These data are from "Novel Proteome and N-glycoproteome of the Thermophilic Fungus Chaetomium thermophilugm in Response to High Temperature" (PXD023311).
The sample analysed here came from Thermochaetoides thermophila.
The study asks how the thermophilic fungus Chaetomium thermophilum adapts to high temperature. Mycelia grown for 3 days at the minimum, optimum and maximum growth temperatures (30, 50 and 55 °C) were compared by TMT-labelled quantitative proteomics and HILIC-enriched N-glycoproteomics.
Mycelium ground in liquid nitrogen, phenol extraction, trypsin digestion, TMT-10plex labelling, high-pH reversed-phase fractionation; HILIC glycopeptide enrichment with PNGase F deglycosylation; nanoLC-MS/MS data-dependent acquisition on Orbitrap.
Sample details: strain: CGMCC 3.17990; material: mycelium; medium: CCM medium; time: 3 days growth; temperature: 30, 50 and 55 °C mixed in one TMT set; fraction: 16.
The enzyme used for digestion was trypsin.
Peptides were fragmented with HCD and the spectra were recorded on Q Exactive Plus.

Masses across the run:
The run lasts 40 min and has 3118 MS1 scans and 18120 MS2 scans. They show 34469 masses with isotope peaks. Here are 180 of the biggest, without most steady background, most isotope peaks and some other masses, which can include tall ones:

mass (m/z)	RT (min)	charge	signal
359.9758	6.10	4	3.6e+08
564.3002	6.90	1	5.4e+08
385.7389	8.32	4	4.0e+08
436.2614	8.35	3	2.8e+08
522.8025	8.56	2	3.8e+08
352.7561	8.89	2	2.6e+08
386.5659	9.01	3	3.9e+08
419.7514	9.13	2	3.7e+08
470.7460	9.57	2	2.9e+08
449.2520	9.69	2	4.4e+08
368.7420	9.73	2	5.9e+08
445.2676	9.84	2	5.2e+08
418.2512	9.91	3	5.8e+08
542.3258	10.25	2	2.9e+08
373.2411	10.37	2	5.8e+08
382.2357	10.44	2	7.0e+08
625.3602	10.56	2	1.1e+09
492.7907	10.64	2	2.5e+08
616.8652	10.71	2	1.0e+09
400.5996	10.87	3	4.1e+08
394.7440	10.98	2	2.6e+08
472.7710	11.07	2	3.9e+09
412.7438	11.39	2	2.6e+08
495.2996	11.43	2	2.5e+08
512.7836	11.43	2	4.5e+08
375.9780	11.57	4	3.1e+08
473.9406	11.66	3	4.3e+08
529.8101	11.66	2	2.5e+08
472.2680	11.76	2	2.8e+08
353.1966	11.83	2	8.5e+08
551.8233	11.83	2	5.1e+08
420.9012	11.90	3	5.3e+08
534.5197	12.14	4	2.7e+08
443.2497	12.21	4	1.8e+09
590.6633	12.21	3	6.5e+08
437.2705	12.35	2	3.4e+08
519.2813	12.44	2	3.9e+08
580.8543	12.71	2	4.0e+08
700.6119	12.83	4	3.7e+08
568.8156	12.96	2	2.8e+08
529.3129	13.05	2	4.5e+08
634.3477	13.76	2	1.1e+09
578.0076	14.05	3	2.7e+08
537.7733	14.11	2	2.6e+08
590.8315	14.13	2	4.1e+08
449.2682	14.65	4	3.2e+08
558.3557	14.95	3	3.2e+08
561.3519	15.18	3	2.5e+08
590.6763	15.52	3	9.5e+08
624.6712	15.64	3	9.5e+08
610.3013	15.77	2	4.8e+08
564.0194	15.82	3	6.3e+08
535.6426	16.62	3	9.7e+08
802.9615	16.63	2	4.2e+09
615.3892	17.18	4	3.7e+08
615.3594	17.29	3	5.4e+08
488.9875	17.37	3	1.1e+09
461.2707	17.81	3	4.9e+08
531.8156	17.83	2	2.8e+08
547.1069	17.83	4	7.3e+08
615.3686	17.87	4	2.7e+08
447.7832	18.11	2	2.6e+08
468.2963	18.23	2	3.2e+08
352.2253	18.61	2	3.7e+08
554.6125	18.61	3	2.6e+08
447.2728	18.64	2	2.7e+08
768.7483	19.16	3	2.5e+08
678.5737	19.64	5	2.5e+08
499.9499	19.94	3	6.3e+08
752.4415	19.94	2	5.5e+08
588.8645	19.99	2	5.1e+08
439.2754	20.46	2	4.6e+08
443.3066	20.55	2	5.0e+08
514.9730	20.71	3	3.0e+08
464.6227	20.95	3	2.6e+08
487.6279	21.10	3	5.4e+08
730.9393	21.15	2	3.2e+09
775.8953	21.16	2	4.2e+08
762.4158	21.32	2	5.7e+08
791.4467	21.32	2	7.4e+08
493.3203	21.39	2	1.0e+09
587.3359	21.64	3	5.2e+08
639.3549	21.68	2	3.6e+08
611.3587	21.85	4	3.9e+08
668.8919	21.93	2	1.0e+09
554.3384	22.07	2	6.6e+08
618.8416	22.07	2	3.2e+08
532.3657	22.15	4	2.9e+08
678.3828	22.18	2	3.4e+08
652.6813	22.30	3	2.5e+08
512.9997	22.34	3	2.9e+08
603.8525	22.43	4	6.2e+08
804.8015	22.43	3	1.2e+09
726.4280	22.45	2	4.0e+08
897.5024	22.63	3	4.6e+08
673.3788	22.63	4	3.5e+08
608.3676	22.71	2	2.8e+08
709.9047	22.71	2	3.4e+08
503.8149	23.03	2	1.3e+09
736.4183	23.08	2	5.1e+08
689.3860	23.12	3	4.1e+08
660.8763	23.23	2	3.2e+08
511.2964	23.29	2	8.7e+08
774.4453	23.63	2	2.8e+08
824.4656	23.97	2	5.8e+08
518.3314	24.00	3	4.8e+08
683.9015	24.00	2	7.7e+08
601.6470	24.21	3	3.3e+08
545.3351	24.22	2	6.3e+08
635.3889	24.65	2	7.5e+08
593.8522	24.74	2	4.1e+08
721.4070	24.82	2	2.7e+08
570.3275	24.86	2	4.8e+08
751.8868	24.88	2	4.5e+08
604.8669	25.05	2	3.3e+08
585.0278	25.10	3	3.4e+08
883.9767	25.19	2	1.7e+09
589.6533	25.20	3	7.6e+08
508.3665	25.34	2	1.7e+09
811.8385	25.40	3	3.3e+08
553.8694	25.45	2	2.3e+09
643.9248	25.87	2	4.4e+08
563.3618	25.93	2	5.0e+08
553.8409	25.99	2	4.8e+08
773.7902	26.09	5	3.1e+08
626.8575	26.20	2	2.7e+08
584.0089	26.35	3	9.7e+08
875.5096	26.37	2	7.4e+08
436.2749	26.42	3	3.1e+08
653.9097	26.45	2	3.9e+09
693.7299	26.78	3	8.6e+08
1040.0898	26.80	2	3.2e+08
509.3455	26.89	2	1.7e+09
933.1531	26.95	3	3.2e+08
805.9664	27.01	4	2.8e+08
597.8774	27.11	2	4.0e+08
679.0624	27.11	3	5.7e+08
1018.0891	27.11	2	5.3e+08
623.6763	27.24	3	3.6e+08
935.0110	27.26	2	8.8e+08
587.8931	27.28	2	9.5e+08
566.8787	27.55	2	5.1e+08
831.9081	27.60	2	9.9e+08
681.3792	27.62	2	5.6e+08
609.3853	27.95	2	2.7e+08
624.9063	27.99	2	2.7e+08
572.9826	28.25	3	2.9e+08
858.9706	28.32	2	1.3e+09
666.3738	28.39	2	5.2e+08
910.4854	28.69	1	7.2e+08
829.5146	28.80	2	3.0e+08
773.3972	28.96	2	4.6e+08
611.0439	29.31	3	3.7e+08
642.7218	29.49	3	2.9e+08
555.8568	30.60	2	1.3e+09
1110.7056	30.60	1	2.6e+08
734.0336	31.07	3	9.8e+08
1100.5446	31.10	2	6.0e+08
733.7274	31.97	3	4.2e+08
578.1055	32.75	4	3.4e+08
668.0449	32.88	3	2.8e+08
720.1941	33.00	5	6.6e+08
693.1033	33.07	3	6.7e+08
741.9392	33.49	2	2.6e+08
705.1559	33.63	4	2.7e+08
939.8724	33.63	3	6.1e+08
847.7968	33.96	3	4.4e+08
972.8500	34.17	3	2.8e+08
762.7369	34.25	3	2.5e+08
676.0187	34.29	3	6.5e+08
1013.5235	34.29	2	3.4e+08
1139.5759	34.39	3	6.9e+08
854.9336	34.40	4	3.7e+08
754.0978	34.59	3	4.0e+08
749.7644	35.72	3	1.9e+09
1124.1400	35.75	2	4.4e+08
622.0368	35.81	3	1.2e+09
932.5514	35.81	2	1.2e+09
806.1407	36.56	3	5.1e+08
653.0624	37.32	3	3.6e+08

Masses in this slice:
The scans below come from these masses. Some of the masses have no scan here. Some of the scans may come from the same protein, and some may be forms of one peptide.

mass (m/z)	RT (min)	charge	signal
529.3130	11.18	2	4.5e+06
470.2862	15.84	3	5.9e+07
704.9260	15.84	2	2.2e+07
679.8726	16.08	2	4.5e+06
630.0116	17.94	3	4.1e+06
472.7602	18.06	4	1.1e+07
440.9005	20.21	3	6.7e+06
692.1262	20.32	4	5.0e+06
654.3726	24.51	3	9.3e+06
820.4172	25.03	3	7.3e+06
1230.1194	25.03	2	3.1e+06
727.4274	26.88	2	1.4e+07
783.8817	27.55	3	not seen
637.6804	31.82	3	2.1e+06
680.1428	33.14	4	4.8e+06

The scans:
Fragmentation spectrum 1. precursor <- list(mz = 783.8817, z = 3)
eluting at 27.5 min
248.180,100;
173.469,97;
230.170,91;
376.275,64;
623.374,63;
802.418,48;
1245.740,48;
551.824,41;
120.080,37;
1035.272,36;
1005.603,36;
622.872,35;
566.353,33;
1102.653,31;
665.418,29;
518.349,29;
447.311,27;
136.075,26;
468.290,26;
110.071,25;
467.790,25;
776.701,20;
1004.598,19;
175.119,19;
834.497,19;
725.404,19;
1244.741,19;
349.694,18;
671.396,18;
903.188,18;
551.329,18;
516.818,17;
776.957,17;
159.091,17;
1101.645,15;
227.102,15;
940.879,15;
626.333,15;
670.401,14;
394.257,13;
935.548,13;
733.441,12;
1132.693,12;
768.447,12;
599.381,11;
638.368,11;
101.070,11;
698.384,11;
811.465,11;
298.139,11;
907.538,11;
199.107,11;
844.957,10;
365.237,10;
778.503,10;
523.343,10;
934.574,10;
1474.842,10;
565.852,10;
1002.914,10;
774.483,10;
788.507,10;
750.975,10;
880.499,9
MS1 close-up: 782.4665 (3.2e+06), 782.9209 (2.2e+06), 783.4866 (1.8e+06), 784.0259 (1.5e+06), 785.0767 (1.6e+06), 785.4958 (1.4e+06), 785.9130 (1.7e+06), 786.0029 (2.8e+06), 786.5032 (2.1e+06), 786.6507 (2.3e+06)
Labelled peaks: none made
Candidate: no confident match
Part of the spectrum fits: [TMT6plex]-AK[TMT6plex]EFPVNPPELFAAK[TMT6plex] [z=3] - y(1) 376.28, y(2) 447.31, y(3) 518.35, y(4) 665.42, y(5) 778.50, b(4) 934.57, y(7) 1004.60, y(8) 1101.65, b(7) 1244.74

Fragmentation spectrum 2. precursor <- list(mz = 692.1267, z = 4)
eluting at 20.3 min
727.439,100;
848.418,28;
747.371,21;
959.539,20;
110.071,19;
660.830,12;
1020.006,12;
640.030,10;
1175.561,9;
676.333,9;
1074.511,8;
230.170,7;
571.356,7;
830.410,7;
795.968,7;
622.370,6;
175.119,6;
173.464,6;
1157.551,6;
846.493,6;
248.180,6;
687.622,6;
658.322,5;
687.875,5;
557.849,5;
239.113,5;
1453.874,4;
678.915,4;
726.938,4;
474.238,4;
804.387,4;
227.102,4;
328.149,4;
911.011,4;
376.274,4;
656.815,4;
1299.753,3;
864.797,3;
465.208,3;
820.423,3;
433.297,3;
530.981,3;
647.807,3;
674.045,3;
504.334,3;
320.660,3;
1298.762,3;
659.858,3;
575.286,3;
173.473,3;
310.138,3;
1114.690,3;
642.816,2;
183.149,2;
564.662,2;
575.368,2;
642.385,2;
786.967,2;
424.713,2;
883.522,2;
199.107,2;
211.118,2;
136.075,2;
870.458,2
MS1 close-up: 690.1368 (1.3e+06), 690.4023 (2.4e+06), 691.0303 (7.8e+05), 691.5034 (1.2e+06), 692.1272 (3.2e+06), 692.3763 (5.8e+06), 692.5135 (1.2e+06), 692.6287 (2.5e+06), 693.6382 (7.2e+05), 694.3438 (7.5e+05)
Labelled peaks:
y(1): 175.12
y(5): 571.36
y(7): 1114.69
y(7)^2+: 557.85
y(8)^2+: 622.37
y(9)^2+: 678.92
y(10): 1453.87
y(10)^2+: 727.44
y(11)^2+: 795.97
y(11)^3+: 530.98
y(12)^2+: 846.49
y(12)^3+: 564.66
y(13)^2+: 911.01
y(14)^2+: 959.54
y(14)^3+: 640.03
b(2): 474.24
b(3): 575.29
b(4): 676.33
b(5): 747.37
b(6): 848.42
b(8): 1074.51
b(9): 1175.56
b(10)^2+: 656.82
y(11)-H2O^2+: 786.97
b(4)-H2O: 658.32
b(6)-H2O: 830.41
b(9)-H2O: 1157.55
b(10)-H2O^2+: 647.81
a(6): 820.42
parent-H2O^4+: 687.62
parent-NH3^4+: 687.88
internal TP: 199.11
internal TH-CO: 211.12
internal PE: 227.10
internal TH: 239.11
internal TPE-H2O: 310.14
internal TPE: 328.15
internal PETH: 465.21
internal PIEWK[TMT6plex]: 883.52
immonium H: 110.07
intact tag: 230.17
Candidate: [TMT6plex]-EDTTATPETHPIEWK[TMT6plex]PSLVR (prob. 99%)
From: Pre-mRNA-splicing factor PRP46 (CTHT_0008910, G0S066, Chaetomium thermophilum)

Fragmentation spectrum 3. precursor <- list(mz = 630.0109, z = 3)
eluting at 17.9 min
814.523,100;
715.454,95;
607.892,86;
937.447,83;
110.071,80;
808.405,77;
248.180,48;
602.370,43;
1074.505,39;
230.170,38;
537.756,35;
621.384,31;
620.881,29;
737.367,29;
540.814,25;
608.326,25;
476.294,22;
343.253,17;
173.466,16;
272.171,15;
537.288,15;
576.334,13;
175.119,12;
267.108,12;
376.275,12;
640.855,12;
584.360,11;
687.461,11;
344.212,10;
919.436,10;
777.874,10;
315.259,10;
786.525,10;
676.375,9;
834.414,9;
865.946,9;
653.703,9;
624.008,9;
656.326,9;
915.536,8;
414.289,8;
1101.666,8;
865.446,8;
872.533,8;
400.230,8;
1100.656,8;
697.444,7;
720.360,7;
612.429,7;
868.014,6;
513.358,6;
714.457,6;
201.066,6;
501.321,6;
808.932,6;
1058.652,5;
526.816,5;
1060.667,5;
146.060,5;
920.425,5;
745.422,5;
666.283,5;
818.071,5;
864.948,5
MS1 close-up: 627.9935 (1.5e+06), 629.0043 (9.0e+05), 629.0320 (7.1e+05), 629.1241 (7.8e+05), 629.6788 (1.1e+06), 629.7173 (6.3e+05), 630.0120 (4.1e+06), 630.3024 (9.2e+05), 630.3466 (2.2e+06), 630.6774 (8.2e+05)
Labelled peaks:
y(1): 175.12
y(2): 272.17
y(3): 400.23
y(4): 537.29
y(5): 608.33
y(6): 737.37
y(7): 808.41
y(8): 937.45
y(9): 1074.51
y(9)^2+: 537.76
b(1): 343.25
b(3): 501.32
b(4): 602.37
b(5): 715.45
b(6): 814.52
b(7)^2+: 476.29
b(8)^2+: 540.81
b(9)^2+: 576.33
b(10)^2+: 640.86
b(11)^2+: 676.38
b(13)^2+: 808.93
y(8)-H2O: 919.44
y(8)-NH3: 920.43
b(4)-H2O: 584.36
b(5)-H2O: 697.44
a(1): 315.26
a(5): 687.46
a(6): 786.53
parent-H2O^3+: 624.01
internal HE: 267.11
immonium H: 110.07
intact tag: 230.17
Candidate: [TMT6plex]-ITGTLVHEAEAHQPR (prob. 99%)
From: CTLH domain-containing protein (CTHT_0061820, G0SFF1, Chaetomium thermophilum)

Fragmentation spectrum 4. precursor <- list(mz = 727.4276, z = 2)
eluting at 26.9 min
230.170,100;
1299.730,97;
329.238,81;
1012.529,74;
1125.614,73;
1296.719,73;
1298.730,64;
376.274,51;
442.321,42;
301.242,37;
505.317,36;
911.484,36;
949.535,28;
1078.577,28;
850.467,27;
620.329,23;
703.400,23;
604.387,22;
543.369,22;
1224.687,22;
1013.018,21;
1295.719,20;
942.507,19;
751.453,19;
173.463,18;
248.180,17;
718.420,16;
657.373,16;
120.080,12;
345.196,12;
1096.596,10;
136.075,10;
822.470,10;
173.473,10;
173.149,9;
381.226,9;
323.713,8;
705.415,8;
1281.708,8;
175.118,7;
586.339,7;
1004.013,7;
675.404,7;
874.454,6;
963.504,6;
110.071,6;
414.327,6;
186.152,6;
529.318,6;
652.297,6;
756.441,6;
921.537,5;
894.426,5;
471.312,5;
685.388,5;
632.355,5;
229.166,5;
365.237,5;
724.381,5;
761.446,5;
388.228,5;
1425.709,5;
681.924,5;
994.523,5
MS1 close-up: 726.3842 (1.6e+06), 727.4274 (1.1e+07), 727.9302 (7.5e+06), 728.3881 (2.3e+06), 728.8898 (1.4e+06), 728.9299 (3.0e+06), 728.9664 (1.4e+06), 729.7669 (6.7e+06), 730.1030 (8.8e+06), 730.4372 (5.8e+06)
Labelled peaks:
y(1): 376.27
y(2): 505.32
y(3): 604.39
y(4): 751.45
y(5): 911.48
y(6): 1012.53
y(7): 1125.61
b(1): 329.24
b(2): 442.32
b(3): 543.37
b(4): 703.40
b(5): 850.47
b(6): 949.54
b(7): 1078.58
y(6)-H2O: 994.52
b(4)-H2O: 685.39
a(1): 301.24
a(2): 414.33
a(4): 675.40
a(5): 822.47
a(6): 921.54
parent-H2O^2+: 718.42
immonium F: 120.08
intact tag: 230.17
Candidate: [TMT6plex]-VLTC[Carbamidomethyl]FVEK[TMT6plex] (prob. 99%)
From: Cell division control protein 73 C-terminal domain-containing protein (CTHT_0033180, G0S5J5, Chaetomium thermophilum)

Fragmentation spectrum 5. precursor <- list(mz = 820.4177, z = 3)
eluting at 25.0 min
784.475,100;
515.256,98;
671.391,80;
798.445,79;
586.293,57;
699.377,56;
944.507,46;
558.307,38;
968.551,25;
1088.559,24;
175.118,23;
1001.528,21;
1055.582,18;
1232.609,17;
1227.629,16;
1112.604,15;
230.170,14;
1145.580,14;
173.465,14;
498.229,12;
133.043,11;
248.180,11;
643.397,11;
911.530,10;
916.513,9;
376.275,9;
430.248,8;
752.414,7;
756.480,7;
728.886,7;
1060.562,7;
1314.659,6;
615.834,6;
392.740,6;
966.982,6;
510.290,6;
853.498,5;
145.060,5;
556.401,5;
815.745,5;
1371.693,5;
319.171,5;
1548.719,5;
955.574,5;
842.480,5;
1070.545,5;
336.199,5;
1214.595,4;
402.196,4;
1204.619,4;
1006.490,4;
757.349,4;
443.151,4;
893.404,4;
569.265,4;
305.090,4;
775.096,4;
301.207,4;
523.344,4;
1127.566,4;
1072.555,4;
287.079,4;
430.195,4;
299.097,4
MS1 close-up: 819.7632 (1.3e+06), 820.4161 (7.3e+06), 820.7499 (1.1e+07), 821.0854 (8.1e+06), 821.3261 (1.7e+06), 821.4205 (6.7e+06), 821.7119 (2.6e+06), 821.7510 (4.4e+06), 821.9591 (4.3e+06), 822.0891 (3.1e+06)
Labelled peaks:
y(1): 175.12
y(5): 515.26
y(6): 586.29
y(7): 699.38
y(8): 798.45
y(9): 911.53
y(10): 968.55
y(11): 1055.58
y(12): 1112.60
y(13): 1227.63
y(14): 1314.66
y(15): 1371.69
b(1): 301.21
b(2): 430.25
b(3): 558.31
b(4): 671.39
b(5): 784.48
b(6): 944.51
b(7): 1001.53
b(8): 1088.56
b(9): 1145.58
b(10): 1232.61
b(14): 1548.72
y(5)-NH3: 498.23
y(6)-NH3: 569.27
y(21)-H2O^2+: 1006.49
b(8)-H2O: 1070.55
b(9)-H2O: 1127.57
b(10)-H2O: 1214.60
a(4): 643.40
a(5): 756.48
a(6): 916.51
a(8): 1060.56
a(10): 1204.62
internal GS: 145.06
internal C[Carbamidomethyl]GS-H2O: 287.08
internal C[Carbamidomethyl]GS: 305.09
immonium C(cam): 133.04
intact tag: 230.17
Candidate: [TMT6plex]-AEQLLC[Carbamidomethyl]GSGSN[Deamidated]GSGIVLAPGADR (prob. 99%)
From: CTLH domain-containing protein (CTHT_0061820, G0SFF1, Chaetomium thermophilum)

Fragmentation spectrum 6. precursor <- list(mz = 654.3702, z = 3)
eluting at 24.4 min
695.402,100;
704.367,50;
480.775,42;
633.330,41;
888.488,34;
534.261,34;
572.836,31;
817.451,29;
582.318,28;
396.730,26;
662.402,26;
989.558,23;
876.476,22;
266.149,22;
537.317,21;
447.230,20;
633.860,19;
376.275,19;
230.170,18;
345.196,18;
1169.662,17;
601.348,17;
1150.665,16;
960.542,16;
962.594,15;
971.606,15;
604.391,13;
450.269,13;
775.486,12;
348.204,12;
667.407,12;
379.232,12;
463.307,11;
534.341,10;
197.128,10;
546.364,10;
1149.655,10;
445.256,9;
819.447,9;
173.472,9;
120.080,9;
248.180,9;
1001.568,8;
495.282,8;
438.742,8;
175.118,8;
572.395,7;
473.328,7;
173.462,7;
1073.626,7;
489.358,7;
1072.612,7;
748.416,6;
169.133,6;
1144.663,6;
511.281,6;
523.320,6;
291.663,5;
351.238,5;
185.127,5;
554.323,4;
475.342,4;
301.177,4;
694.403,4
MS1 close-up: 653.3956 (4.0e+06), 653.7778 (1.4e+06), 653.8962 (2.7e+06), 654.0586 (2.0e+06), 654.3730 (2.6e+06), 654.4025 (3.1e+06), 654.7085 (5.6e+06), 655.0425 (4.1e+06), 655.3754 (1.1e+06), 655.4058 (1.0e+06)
Labelled peaks:
y(1): 175.12
y(5): 447.23
y(6): 534.26
y(7): 633.33
y(8): 704.37
y(9): 817.45
y(10): 888.49
y(11): 1001.57
y(12): 1072.61
y(13): 1169.66
y(14)^2+: 633.86
b(3): 511.28
b(4): 582.32
b(4)^2+: 291.66
b(5): 695.40
b(5)^2+: 348.20
b(6)^2+: 396.73
b(7)^2+: 445.26
b(8): 960.54
b(8)^2+: 480.78
b(9): 1073.63
b(9)^2+: 537.32
b(10): 1144.66
b(10)^2+: 572.84
a(4): 554.32
a(5): 667.41
internal AL: 185.13
internal PPA: 266.15
internal ALPP: 379.23
internal PPAIA: 450.27
intact tag: 230.17
Candidate: [TMT6plex]-HSGALPPAIALAVSGGASR (prob. 90%)
From: RNA recognition motif-containing protein (CTHT_0069940, G0SHG5, Chaetomium thermophilum)

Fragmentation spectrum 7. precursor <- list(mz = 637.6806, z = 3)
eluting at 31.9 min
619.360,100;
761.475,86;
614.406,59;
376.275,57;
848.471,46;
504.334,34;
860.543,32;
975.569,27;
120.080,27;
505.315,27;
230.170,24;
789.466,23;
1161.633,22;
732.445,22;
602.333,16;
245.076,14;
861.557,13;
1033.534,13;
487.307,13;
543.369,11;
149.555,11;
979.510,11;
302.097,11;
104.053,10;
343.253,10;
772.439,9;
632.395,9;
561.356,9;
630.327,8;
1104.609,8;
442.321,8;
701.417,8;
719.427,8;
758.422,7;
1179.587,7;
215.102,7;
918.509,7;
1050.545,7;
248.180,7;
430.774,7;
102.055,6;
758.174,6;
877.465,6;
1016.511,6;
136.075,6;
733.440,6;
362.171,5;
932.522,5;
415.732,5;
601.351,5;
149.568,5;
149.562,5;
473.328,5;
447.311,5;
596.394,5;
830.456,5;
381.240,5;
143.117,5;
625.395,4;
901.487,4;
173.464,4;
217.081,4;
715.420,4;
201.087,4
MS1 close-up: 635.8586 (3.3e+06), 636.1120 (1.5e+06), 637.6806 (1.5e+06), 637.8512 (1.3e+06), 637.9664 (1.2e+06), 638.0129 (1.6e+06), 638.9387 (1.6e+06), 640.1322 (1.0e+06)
Labelled peaks:
y(1): 376.28
y(2): 504.33
y(3): 619.36
y(4): 732.45
y(6): 932.52
b(1): 343.25
b(3): 561.36
b(4): 632.40
b(5): 719.43
b(6): 848.47
b(7): 979.51
b(8): 1050.55
b(9): 1179.59
y(2)-NH3: 487.31
y(3)-H2O: 601.35
y(3)-NH3: 602.33
y(4)-NH3: 715.42
b(5)-H2O: 701.42
b(6)-H2O: 830.46
internal AE: 201.09
internal SE: 217.08
immonium E: 102.06
immonium M: 104.05
immonium F: 120.08
intact tag: 230.17
Candidate: [TMT6plex]-LAFASEMAELDQK[TMT6plex] (prob. 99%)
From: Sacsin/Nov domain-containing protein (CTHT_0067550, G0SGU0, Chaetomium thermophilum)

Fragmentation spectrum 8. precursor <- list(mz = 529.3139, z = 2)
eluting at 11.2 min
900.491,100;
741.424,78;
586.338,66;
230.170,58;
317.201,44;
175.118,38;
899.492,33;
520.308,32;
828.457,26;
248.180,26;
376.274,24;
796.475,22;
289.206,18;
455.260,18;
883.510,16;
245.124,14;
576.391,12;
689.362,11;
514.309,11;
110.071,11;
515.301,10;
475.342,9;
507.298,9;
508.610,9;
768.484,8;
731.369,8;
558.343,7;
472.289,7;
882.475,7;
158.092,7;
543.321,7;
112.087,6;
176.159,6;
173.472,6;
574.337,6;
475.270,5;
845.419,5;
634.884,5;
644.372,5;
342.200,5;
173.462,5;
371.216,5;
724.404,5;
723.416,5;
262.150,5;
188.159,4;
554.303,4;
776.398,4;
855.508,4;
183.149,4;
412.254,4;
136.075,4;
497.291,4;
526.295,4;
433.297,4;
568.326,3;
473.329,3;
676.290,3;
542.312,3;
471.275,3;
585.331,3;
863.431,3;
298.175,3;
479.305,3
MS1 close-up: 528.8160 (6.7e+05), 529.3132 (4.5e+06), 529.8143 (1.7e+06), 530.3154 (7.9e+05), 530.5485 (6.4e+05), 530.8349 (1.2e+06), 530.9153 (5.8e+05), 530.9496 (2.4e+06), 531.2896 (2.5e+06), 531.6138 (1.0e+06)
Labelled peaks:
y(1): 175.12
y(2): 262.15
y(4): 472.29
y(5): 543.32
y(6): 644.37
y(7): 741.42
y(7)^2+: 371.22
b(1): 317.20
b(3): 515.30
b(4): 586.34
b(6): 796.48
b(7): 883.51
y(1)-NH3: 158.09
y(2)-NH3: 245.12
y(4)-NH3: 455.26
y(5)-NH3: 526.30
y(7)-H2O: 723.42
y(7)-NH3: 724.40
b(3)-H2O: 497.29
b(4)-H2O: 568.33
a(1): 289.21
a(4): 558.34
a(6): 768.48
a(7): 855.51
parent-H2O^2+: 520.31
internal PLS: 298.18
immonium R-NH3: 112.09
intact tag: 230.17
Candidate: [TMT6plex]-SPTAPLSR (prob. 99%)
From: High-temperature-induced dauer-formation protein (CTHT_0028520, G0S7R2, Chaetomium thermophilum)

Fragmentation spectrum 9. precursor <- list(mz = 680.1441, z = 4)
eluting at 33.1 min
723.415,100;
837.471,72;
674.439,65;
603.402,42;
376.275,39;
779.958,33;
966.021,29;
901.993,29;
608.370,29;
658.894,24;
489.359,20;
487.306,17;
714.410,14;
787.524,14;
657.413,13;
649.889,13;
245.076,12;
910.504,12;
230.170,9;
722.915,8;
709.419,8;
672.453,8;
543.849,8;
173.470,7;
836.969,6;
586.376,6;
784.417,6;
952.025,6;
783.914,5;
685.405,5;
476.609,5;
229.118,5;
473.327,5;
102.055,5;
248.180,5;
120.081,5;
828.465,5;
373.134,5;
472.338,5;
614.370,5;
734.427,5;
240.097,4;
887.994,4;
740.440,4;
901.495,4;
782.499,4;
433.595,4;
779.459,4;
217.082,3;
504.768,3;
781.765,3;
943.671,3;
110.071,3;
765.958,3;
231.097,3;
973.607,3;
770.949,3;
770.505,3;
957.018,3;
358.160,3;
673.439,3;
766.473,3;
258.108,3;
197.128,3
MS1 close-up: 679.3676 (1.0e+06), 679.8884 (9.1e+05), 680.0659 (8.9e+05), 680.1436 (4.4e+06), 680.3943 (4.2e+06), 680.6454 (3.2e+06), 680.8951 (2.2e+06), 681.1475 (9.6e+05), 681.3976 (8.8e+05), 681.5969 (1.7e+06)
Labelled peaks:
y(1): 376.28
y(2): 489.36
y(3): 603.40
y(4): 674.44
y(5): 787.52
b(5): 973.61
b(5)^2+: 487.31
b(6)^2+: 543.85
b(7)^2+: 608.37
b(8)^2+: 658.89
b(9)^2+: 723.42
b(10)^2+: 779.96
b(11)^2+: 837.47
b(12)^2+: 901.99
b(13)^2+: 966.02
y(3)-NH3: 586.38
y(4)-NH3: 657.41
b(8)-H2O^2+: 649.89
b(9)-H2O^2+: 714.41
b(10)-H2O^2+: 770.95
b(11)-H2O^2+: 828.47
b(13)-H2O^2+: 957.02
internal DE-CO: 217.08
internal LD: 229.12
internal ET: 231.10
internal EQ-H2O: 240.10
internal DE: 245.08
internal EQ: 258.11
internal DLE: 358.16
internal DEQ: 373.13
immonium E: 102.06
intact tag: 230.17
Candidate: [TMT6plex]-K[TMT6plex]TGLDLETEIDEQIANLK[TMT6plex] (prob. 99%)
From: Putative transcription factor involved in RNA polymerase II transcription regulation (CTHT_0004120, G0RZT5, Chaetomium thermophilum)

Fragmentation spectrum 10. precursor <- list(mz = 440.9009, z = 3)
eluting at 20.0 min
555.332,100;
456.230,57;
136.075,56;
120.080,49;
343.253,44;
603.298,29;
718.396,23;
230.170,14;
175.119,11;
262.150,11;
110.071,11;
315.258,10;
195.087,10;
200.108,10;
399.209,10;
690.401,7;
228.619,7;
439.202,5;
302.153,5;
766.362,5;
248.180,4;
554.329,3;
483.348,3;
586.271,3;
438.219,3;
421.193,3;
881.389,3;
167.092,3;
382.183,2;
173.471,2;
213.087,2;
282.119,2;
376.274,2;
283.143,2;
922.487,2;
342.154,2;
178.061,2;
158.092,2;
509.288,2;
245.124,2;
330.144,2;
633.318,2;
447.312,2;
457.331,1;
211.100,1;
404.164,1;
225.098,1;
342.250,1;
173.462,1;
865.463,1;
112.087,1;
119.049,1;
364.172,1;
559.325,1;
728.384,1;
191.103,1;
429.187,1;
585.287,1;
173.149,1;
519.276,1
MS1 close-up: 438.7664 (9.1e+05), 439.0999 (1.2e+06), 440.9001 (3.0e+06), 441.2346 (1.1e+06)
Labelled peaks:
y(1): 175.12
y(2): 262.15
y(3): 399.21
y(3)^2+: 200.11
y(4): 456.23
y(4)^2+: 228.62
y(5): 603.30
y(5)^2+: 302.15
y(6): 766.36
y(7): 881.39
b(1): 343.25
b(3): 555.33
b(4): 718.40
b(5): 865.46
b(6): 922.49
y(1)-NH3: 158.09
y(2)-NH3: 245.12
y(3)-NH3: 382.18
y(3)-H2O^2+: 191.10
y(4)-H2O: 438.22
y(4)-NH3: 439.20
y(5)-H2O: 585.29
y(5)-NH3: 586.27
a(1): 315.26
a(4): 690.40
internal GH-CO: 167.09
internal GH: 195.09
internal PD: 213.09
internal HS: 225.10
internal GHS: 282.12
internal FGH: 342.15
internal FGHS: 429.19
immonium H: 110.07
immonium R-NH3: 112.09
immonium F: 120.08
immonium Y: 136.08
intact tag: 230.17
Candidate: [TMT6plex]-LPDYFGHSR (prob. 99%)
From: CTLH domain-containing protein (CTHT_0061820, G0SFF1, Chaetomium thermophilum)

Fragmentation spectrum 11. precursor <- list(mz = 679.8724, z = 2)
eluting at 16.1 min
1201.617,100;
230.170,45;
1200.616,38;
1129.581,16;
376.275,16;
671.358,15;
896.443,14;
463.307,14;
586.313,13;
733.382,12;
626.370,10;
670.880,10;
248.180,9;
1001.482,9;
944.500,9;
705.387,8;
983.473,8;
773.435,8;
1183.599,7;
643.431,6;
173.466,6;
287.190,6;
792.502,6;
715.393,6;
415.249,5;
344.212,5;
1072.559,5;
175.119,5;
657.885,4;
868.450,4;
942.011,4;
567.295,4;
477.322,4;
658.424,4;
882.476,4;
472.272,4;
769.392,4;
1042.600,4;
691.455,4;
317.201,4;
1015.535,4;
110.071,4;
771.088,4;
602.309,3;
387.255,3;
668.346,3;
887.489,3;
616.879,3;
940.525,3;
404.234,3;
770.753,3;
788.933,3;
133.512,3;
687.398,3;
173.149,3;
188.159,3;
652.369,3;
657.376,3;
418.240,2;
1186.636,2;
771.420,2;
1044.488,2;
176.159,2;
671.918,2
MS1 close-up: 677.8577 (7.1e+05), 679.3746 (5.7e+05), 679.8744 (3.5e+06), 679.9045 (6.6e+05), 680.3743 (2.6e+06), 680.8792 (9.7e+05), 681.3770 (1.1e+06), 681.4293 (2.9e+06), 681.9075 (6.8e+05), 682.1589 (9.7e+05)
Labelled peaks:
y(1): 376.28
y(2): 463.31
y(3): 626.37
y(4): 773.44
y(6): 944.50
y(7): 1015.54
y(8): 1072.56
b(1): 287.19
b(2): 344.21
b(3): 415.25
b(4): 472.27
b(5): 586.31
b(6): 733.38
b(7): 896.44
b(8): 983.47
a(3): 387.26
a(6): 705.39
a(7): 868.45
parent-NH3^2+: 671.36
intact tag: 230.17
Candidate: [TMT6plex]-GGAGNFYSK[TMT6plex] (prob. 99%)
From: Uncharacterized protein (CTHT_0025280, G0S5X6, Chaetomium thermophilum)

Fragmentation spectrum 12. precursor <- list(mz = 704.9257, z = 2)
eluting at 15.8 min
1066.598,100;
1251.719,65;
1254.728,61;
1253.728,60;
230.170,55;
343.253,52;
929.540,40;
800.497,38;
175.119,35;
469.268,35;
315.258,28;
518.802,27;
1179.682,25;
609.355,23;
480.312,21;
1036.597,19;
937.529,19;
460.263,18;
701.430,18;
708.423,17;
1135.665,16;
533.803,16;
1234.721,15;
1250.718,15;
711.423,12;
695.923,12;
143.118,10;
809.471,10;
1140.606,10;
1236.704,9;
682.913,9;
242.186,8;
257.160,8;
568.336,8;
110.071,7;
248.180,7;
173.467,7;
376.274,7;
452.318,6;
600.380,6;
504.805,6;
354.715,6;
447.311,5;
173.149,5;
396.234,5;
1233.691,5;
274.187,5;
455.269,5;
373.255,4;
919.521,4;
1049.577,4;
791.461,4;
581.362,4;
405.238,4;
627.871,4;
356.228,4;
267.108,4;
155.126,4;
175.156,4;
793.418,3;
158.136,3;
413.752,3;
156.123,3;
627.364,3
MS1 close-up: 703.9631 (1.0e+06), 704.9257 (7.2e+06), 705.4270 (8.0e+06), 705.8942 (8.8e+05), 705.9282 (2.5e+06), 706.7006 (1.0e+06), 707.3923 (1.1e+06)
Labelled peaks:
y(1): 175.12
y(2): 274.19
y(3): 373.26
y(5): 600.38
y(6): 701.43
y(7): 800.50
y(8): 929.54
y(9): 1066.60
y(9)^2+: 533.80
b(1): 343.25
b(2): 480.31
b(3): 609.36
b(4): 708.42
b(5): 809.47
b(5)^2+: 405.24
b(6): 937.53
b(6)^2+: 469.27
b(7): 1036.60
b(7)^2+: 518.80
b(8): 1135.67
b(8)^2+: 568.34
y(2)-NH3: 257.16
y(3)-NH3: 356.23
y(9)-NH3: 1049.58
b(5)-H2O: 791.46
b(5)-H2O^2+: 396.23
b(6)-H2O: 919.52
b(6)-H2O^2+: 460.26
a(1): 315.26
a(2): 452.32
a(3): 581.36
parent-H2O^2+: 695.92
internal HE: 267.11
immonium H: 110.07
intact tag: 230.17
Candidate: [TMT6plex]-LHEVTQVVVR (prob. 99%)
From: Ribonucleoside-diphosphate reductase (CTHT_0007080, G0RYL1, Chaetomium thermophilum)

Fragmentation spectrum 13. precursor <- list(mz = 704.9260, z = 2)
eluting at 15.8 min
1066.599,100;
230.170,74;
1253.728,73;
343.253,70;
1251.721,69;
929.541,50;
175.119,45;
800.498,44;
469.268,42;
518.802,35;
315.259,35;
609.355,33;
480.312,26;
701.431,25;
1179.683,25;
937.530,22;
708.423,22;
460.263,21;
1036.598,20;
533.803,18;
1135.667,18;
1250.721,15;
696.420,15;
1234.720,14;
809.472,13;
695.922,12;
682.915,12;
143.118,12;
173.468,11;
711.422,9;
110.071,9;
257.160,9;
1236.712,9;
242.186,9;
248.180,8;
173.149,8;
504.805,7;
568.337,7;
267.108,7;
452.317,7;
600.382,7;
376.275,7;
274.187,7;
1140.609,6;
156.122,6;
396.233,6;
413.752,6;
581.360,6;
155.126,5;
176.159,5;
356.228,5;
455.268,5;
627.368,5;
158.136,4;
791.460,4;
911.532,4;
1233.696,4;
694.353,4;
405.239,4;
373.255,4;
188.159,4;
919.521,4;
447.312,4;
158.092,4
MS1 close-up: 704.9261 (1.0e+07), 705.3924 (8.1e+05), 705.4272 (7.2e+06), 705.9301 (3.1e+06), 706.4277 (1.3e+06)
Same precursor as scan 12 and at about the same time. Recurring here: that scan's y(2), y(3), y(5), y(6), y(7), y(8), y(9) and y(9)^2+.
Labelled peaks:
y(1): 175.12
y(2): 274.19
y(3): 373.26
y(5): 600.38
y(6): 701.43
y(7): 800.50
y(8): 929.54
y(9): 1066.60
y(9)^2+: 533.80
b(1): 343.25
b(2): 480.31
b(3): 609.36
b(4): 708.42
b(5): 809.47
b(5)^2+: 405.24
b(6): 937.53
b(6)^2+: 469.27
b(7): 1036.60
b(7)^2+: 518.80
b(8): 1135.67
b(8)^2+: 568.34
y(1)-NH3: 158.09
y(2)-NH3: 257.16
y(3)-NH3: 356.23
y(8)-H2O: 911.53
b(5)-H2O: 791.46
b(5)-H2O^2+: 396.23
b(6)-H2O: 919.52
b(6)-H2O^2+: 460.26
a(1): 315.26
a(2): 452.32
a(3): 581.36
parent-H2O^2+: 695.92
internal HE: 267.11
immonium H: 110.07
intact tag: 230.17
parent-H2O^2+ M+1: 696.42
Candidate: [TMT6plex]-LHEVTQVVVR (prob. 99%)
From: Ribonucleoside-diphosphate reductase (CTHT_0007080, G0RYL1, Chaetomium thermophilum)

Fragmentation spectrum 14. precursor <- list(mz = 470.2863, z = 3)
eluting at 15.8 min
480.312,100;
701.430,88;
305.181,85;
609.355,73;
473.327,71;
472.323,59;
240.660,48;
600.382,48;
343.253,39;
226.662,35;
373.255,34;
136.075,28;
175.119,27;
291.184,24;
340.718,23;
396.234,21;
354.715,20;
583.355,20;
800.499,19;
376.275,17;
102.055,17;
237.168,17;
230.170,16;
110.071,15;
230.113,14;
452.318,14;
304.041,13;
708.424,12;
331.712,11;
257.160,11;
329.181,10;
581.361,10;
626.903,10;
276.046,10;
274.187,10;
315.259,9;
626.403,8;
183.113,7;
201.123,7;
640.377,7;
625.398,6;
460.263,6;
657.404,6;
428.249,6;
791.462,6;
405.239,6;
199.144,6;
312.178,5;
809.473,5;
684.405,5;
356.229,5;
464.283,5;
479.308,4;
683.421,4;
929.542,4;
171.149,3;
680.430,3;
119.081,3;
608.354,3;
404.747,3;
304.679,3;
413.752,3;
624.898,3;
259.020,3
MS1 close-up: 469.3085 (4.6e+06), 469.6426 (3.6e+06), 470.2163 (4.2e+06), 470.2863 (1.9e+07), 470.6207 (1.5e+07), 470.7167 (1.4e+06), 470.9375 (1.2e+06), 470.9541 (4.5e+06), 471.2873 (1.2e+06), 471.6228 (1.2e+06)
Same neutral mass as scan 12, at another charge and at about the same time. The peaks in common include scan 12's b(5)^2+, y(1), y(2), y(3), y(5), y(6), y(7) and y(8).
Labelled peaks:
y(1): 175.12
y(2): 274.19
y(3): 373.26
y(4): 472.32
y(5): 600.38
y(6): 701.43
y(7): 800.50
y(8): 929.54
b(1): 343.25
b(2): 480.31
b(2)^2+: 240.66
b(3): 609.36
b(3)^2+: 305.18
b(4): 708.42
b(4)^2+: 354.72
b(5): 809.47
b(5)^2+: 405.24
y(2)-NH3: 257.16
y(3)-NH3: 356.23
y(5)-NH3: 583.36
y(6)-H2O: 683.42
y(6)-NH3: 684.41
b(5)-H2O: 791.46
b(5)-H2O^2+: 396.23
b(6)-H2O^2+: 460.26
a(1): 315.26
a(2): 452.32
a(3): 581.36
a(4): 680.43
parent-H2O^3+: 464.28
internal VV-CO: 171.15
internal VT-H2O: 183.11
internal VV: 199.14
internal VT: 201.12
internal TQ: 230.11
internal VTQ: 329.18
internal VTQV: 428.25
immonium E: 102.06
immonium H: 110.07
intact tag: 230.17
Candidate: [TMT6plex]-LHEVTQVVVR (prob. 99%)
From: Ribonucleoside-diphosphate reductase (CTHT_0007080, G0RYL1, Chaetomium thermophilum)

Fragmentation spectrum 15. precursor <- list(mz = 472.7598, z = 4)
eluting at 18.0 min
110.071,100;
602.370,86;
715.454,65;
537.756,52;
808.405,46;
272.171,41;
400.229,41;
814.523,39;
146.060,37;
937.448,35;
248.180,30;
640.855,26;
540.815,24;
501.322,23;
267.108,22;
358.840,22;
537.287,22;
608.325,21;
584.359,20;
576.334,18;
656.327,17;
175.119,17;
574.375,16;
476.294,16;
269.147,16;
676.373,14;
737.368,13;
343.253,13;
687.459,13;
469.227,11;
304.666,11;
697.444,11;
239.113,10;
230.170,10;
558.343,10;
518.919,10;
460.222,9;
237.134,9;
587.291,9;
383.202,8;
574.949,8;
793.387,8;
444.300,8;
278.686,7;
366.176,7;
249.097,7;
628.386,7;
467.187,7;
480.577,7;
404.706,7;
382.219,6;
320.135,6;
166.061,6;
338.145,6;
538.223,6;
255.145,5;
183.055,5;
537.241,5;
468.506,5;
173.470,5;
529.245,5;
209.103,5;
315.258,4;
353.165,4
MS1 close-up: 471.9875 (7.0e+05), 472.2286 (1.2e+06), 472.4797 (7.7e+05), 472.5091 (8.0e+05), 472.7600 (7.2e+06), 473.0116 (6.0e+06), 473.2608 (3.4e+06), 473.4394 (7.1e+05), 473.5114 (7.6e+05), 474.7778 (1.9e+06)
Same neutral mass as scan 3, at another charge and at about the same time. Recurring here: scan 3's y(2), y(3), y(4), y(5), y(6), y(7), y(8) and y(9)^2+.
Labelled peaks:
y(1): 175.12
y(2): 272.17
y(3): 400.23
y(4): 537.29
y(4)^2+: 269.15
y(5): 608.33
y(5)^2+: 304.67
y(6): 737.37
y(7): 808.41
y(7)^2+: 404.71
y(8): 937.45
y(8)^2+: 469.23
y(9)^2+: 537.76
y(9)^3+: 358.84
y(10)^2+: 587.29
b(1): 343.25
b(2): 444.30
b(3): 501.32
b(4): 602.37
b(5): 715.45
b(6): 814.52
b(7)^2+: 476.29
b(8)^2+: 540.82
b(9)^2+: 576.33
b(10)^2+: 640.86
b(11)^2+: 676.37
y(2)-NH3: 255.15
y(3)-H2O: 382.22
y(3)-NH3: 383.20
y(8)-H2O^2+: 460.22
y(9)-NH3^2+: 529.25
b(4)-H2O: 584.36
b(5)-H2O: 697.44
a(1): 315.26
a(4): 574.38
a(5): 687.46
parent-NH3^4+: 468.51
internal AH: 209.10
internal VH: 237.13
internal HE-CO: 239.11
internal HE-H2O: 249.10
internal HE: 267.11
internal HEA-H2O: 320.14
internal HEA: 338.15
internal VHE: 366.18
internal HEAE: 467.19
immonium H: 110.07
intact tag: 230.17
Candidate: [TMT6plex]-ITGTLVHEAEAHQPR (prob. 99%)
From: CTLH domain-containing protein (CTHT_0061820, G0SFF1, Chaetomium thermophilum)

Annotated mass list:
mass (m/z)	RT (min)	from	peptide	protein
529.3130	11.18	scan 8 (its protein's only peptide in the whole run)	[TMT6plex]-SPTAPLSR	High-temperature-induced dauer-formation protein (G0S7R2) (rests on one peptide)
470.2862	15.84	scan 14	[TMT6plex]-LHEVTQVVVR	Ribonucleoside-diphosphate reductase (G0RYL1)
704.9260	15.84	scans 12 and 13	[TMT6plex]-LHEVTQVVVR	Ribonucleoside-diphosphate reductase (G0RYL1)
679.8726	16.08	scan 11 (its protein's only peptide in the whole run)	[TMT6plex]-GGAGNFYSK[TMT6plex]	Uncharacterized protein (G0S5X6) (rests on one peptide)
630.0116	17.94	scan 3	[TMT6plex]-ITGTLVHEAEAHQPR	CTLH domain-containing protein (G0SFF1)
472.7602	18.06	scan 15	[TMT6plex]-ITGTLVHEAEAHQPR	CTLH domain-containing protein (G0SFF1)
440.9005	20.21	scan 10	[TMT6plex]-LPDYFGHSR	CTLH domain-containing protein (G0SFF1)
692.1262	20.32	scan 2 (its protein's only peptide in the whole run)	[TMT6plex]-EDTTATPETHPIEWK[TMT6plex]PSLVR	Pre-mRNA-splicing factor PRP46 (G0S066) (rests on one peptide)
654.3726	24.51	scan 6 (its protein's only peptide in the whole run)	[TMT6plex]-HSGALPPAIALAVSGGASR	RNA recognition motif-containing protein (G0SHG5) (rests on one peptide)
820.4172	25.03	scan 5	[TMT6plex]-AEQLLC[Carbamidomethyl]GSGSN[Deamidated]GSGIVLAPGADR	CTLH domain-containing protein (G0SFF1)
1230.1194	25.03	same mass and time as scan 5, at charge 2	[TMT6plex]-AEQLLC[Carbamidomethyl]GSGSN[Deamidated]GSGIVLAPGADR	CTLH domain-containing protein (G0SFF1)
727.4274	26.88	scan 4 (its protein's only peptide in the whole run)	[TMT6plex]-VLTC[Carbamidomethyl]FVEK[TMT6plex]	Cell division control protein 73 C-terminal domain-containing protein (G0S5J5) (rests on one peptide)
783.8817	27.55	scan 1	unassigned	-
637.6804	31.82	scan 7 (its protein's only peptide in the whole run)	[TMT6plex]-LAFASEMAELDQK[TMT6plex]	Sacsin/Nov domain-containing protein (G0SGU0) (rests on one peptide)
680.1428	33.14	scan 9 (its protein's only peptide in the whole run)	[TMT6plex]-K[TMT6plex]TGLDLETEIDEQIANLK[TMT6plex]	Putative transcription factor involved in RNA polymerase II transcription regulation (G0RZT5) (rests on one peptide)

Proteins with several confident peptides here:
- Scans 3, 5, 10 and 15: 3 peptides of CTLH domain-containing protein (CTHT_0061820, G0SFF1, Chaetomium thermophilum). These scans cover residues 250-258, 309-331 and 725-739 of its 797 residues.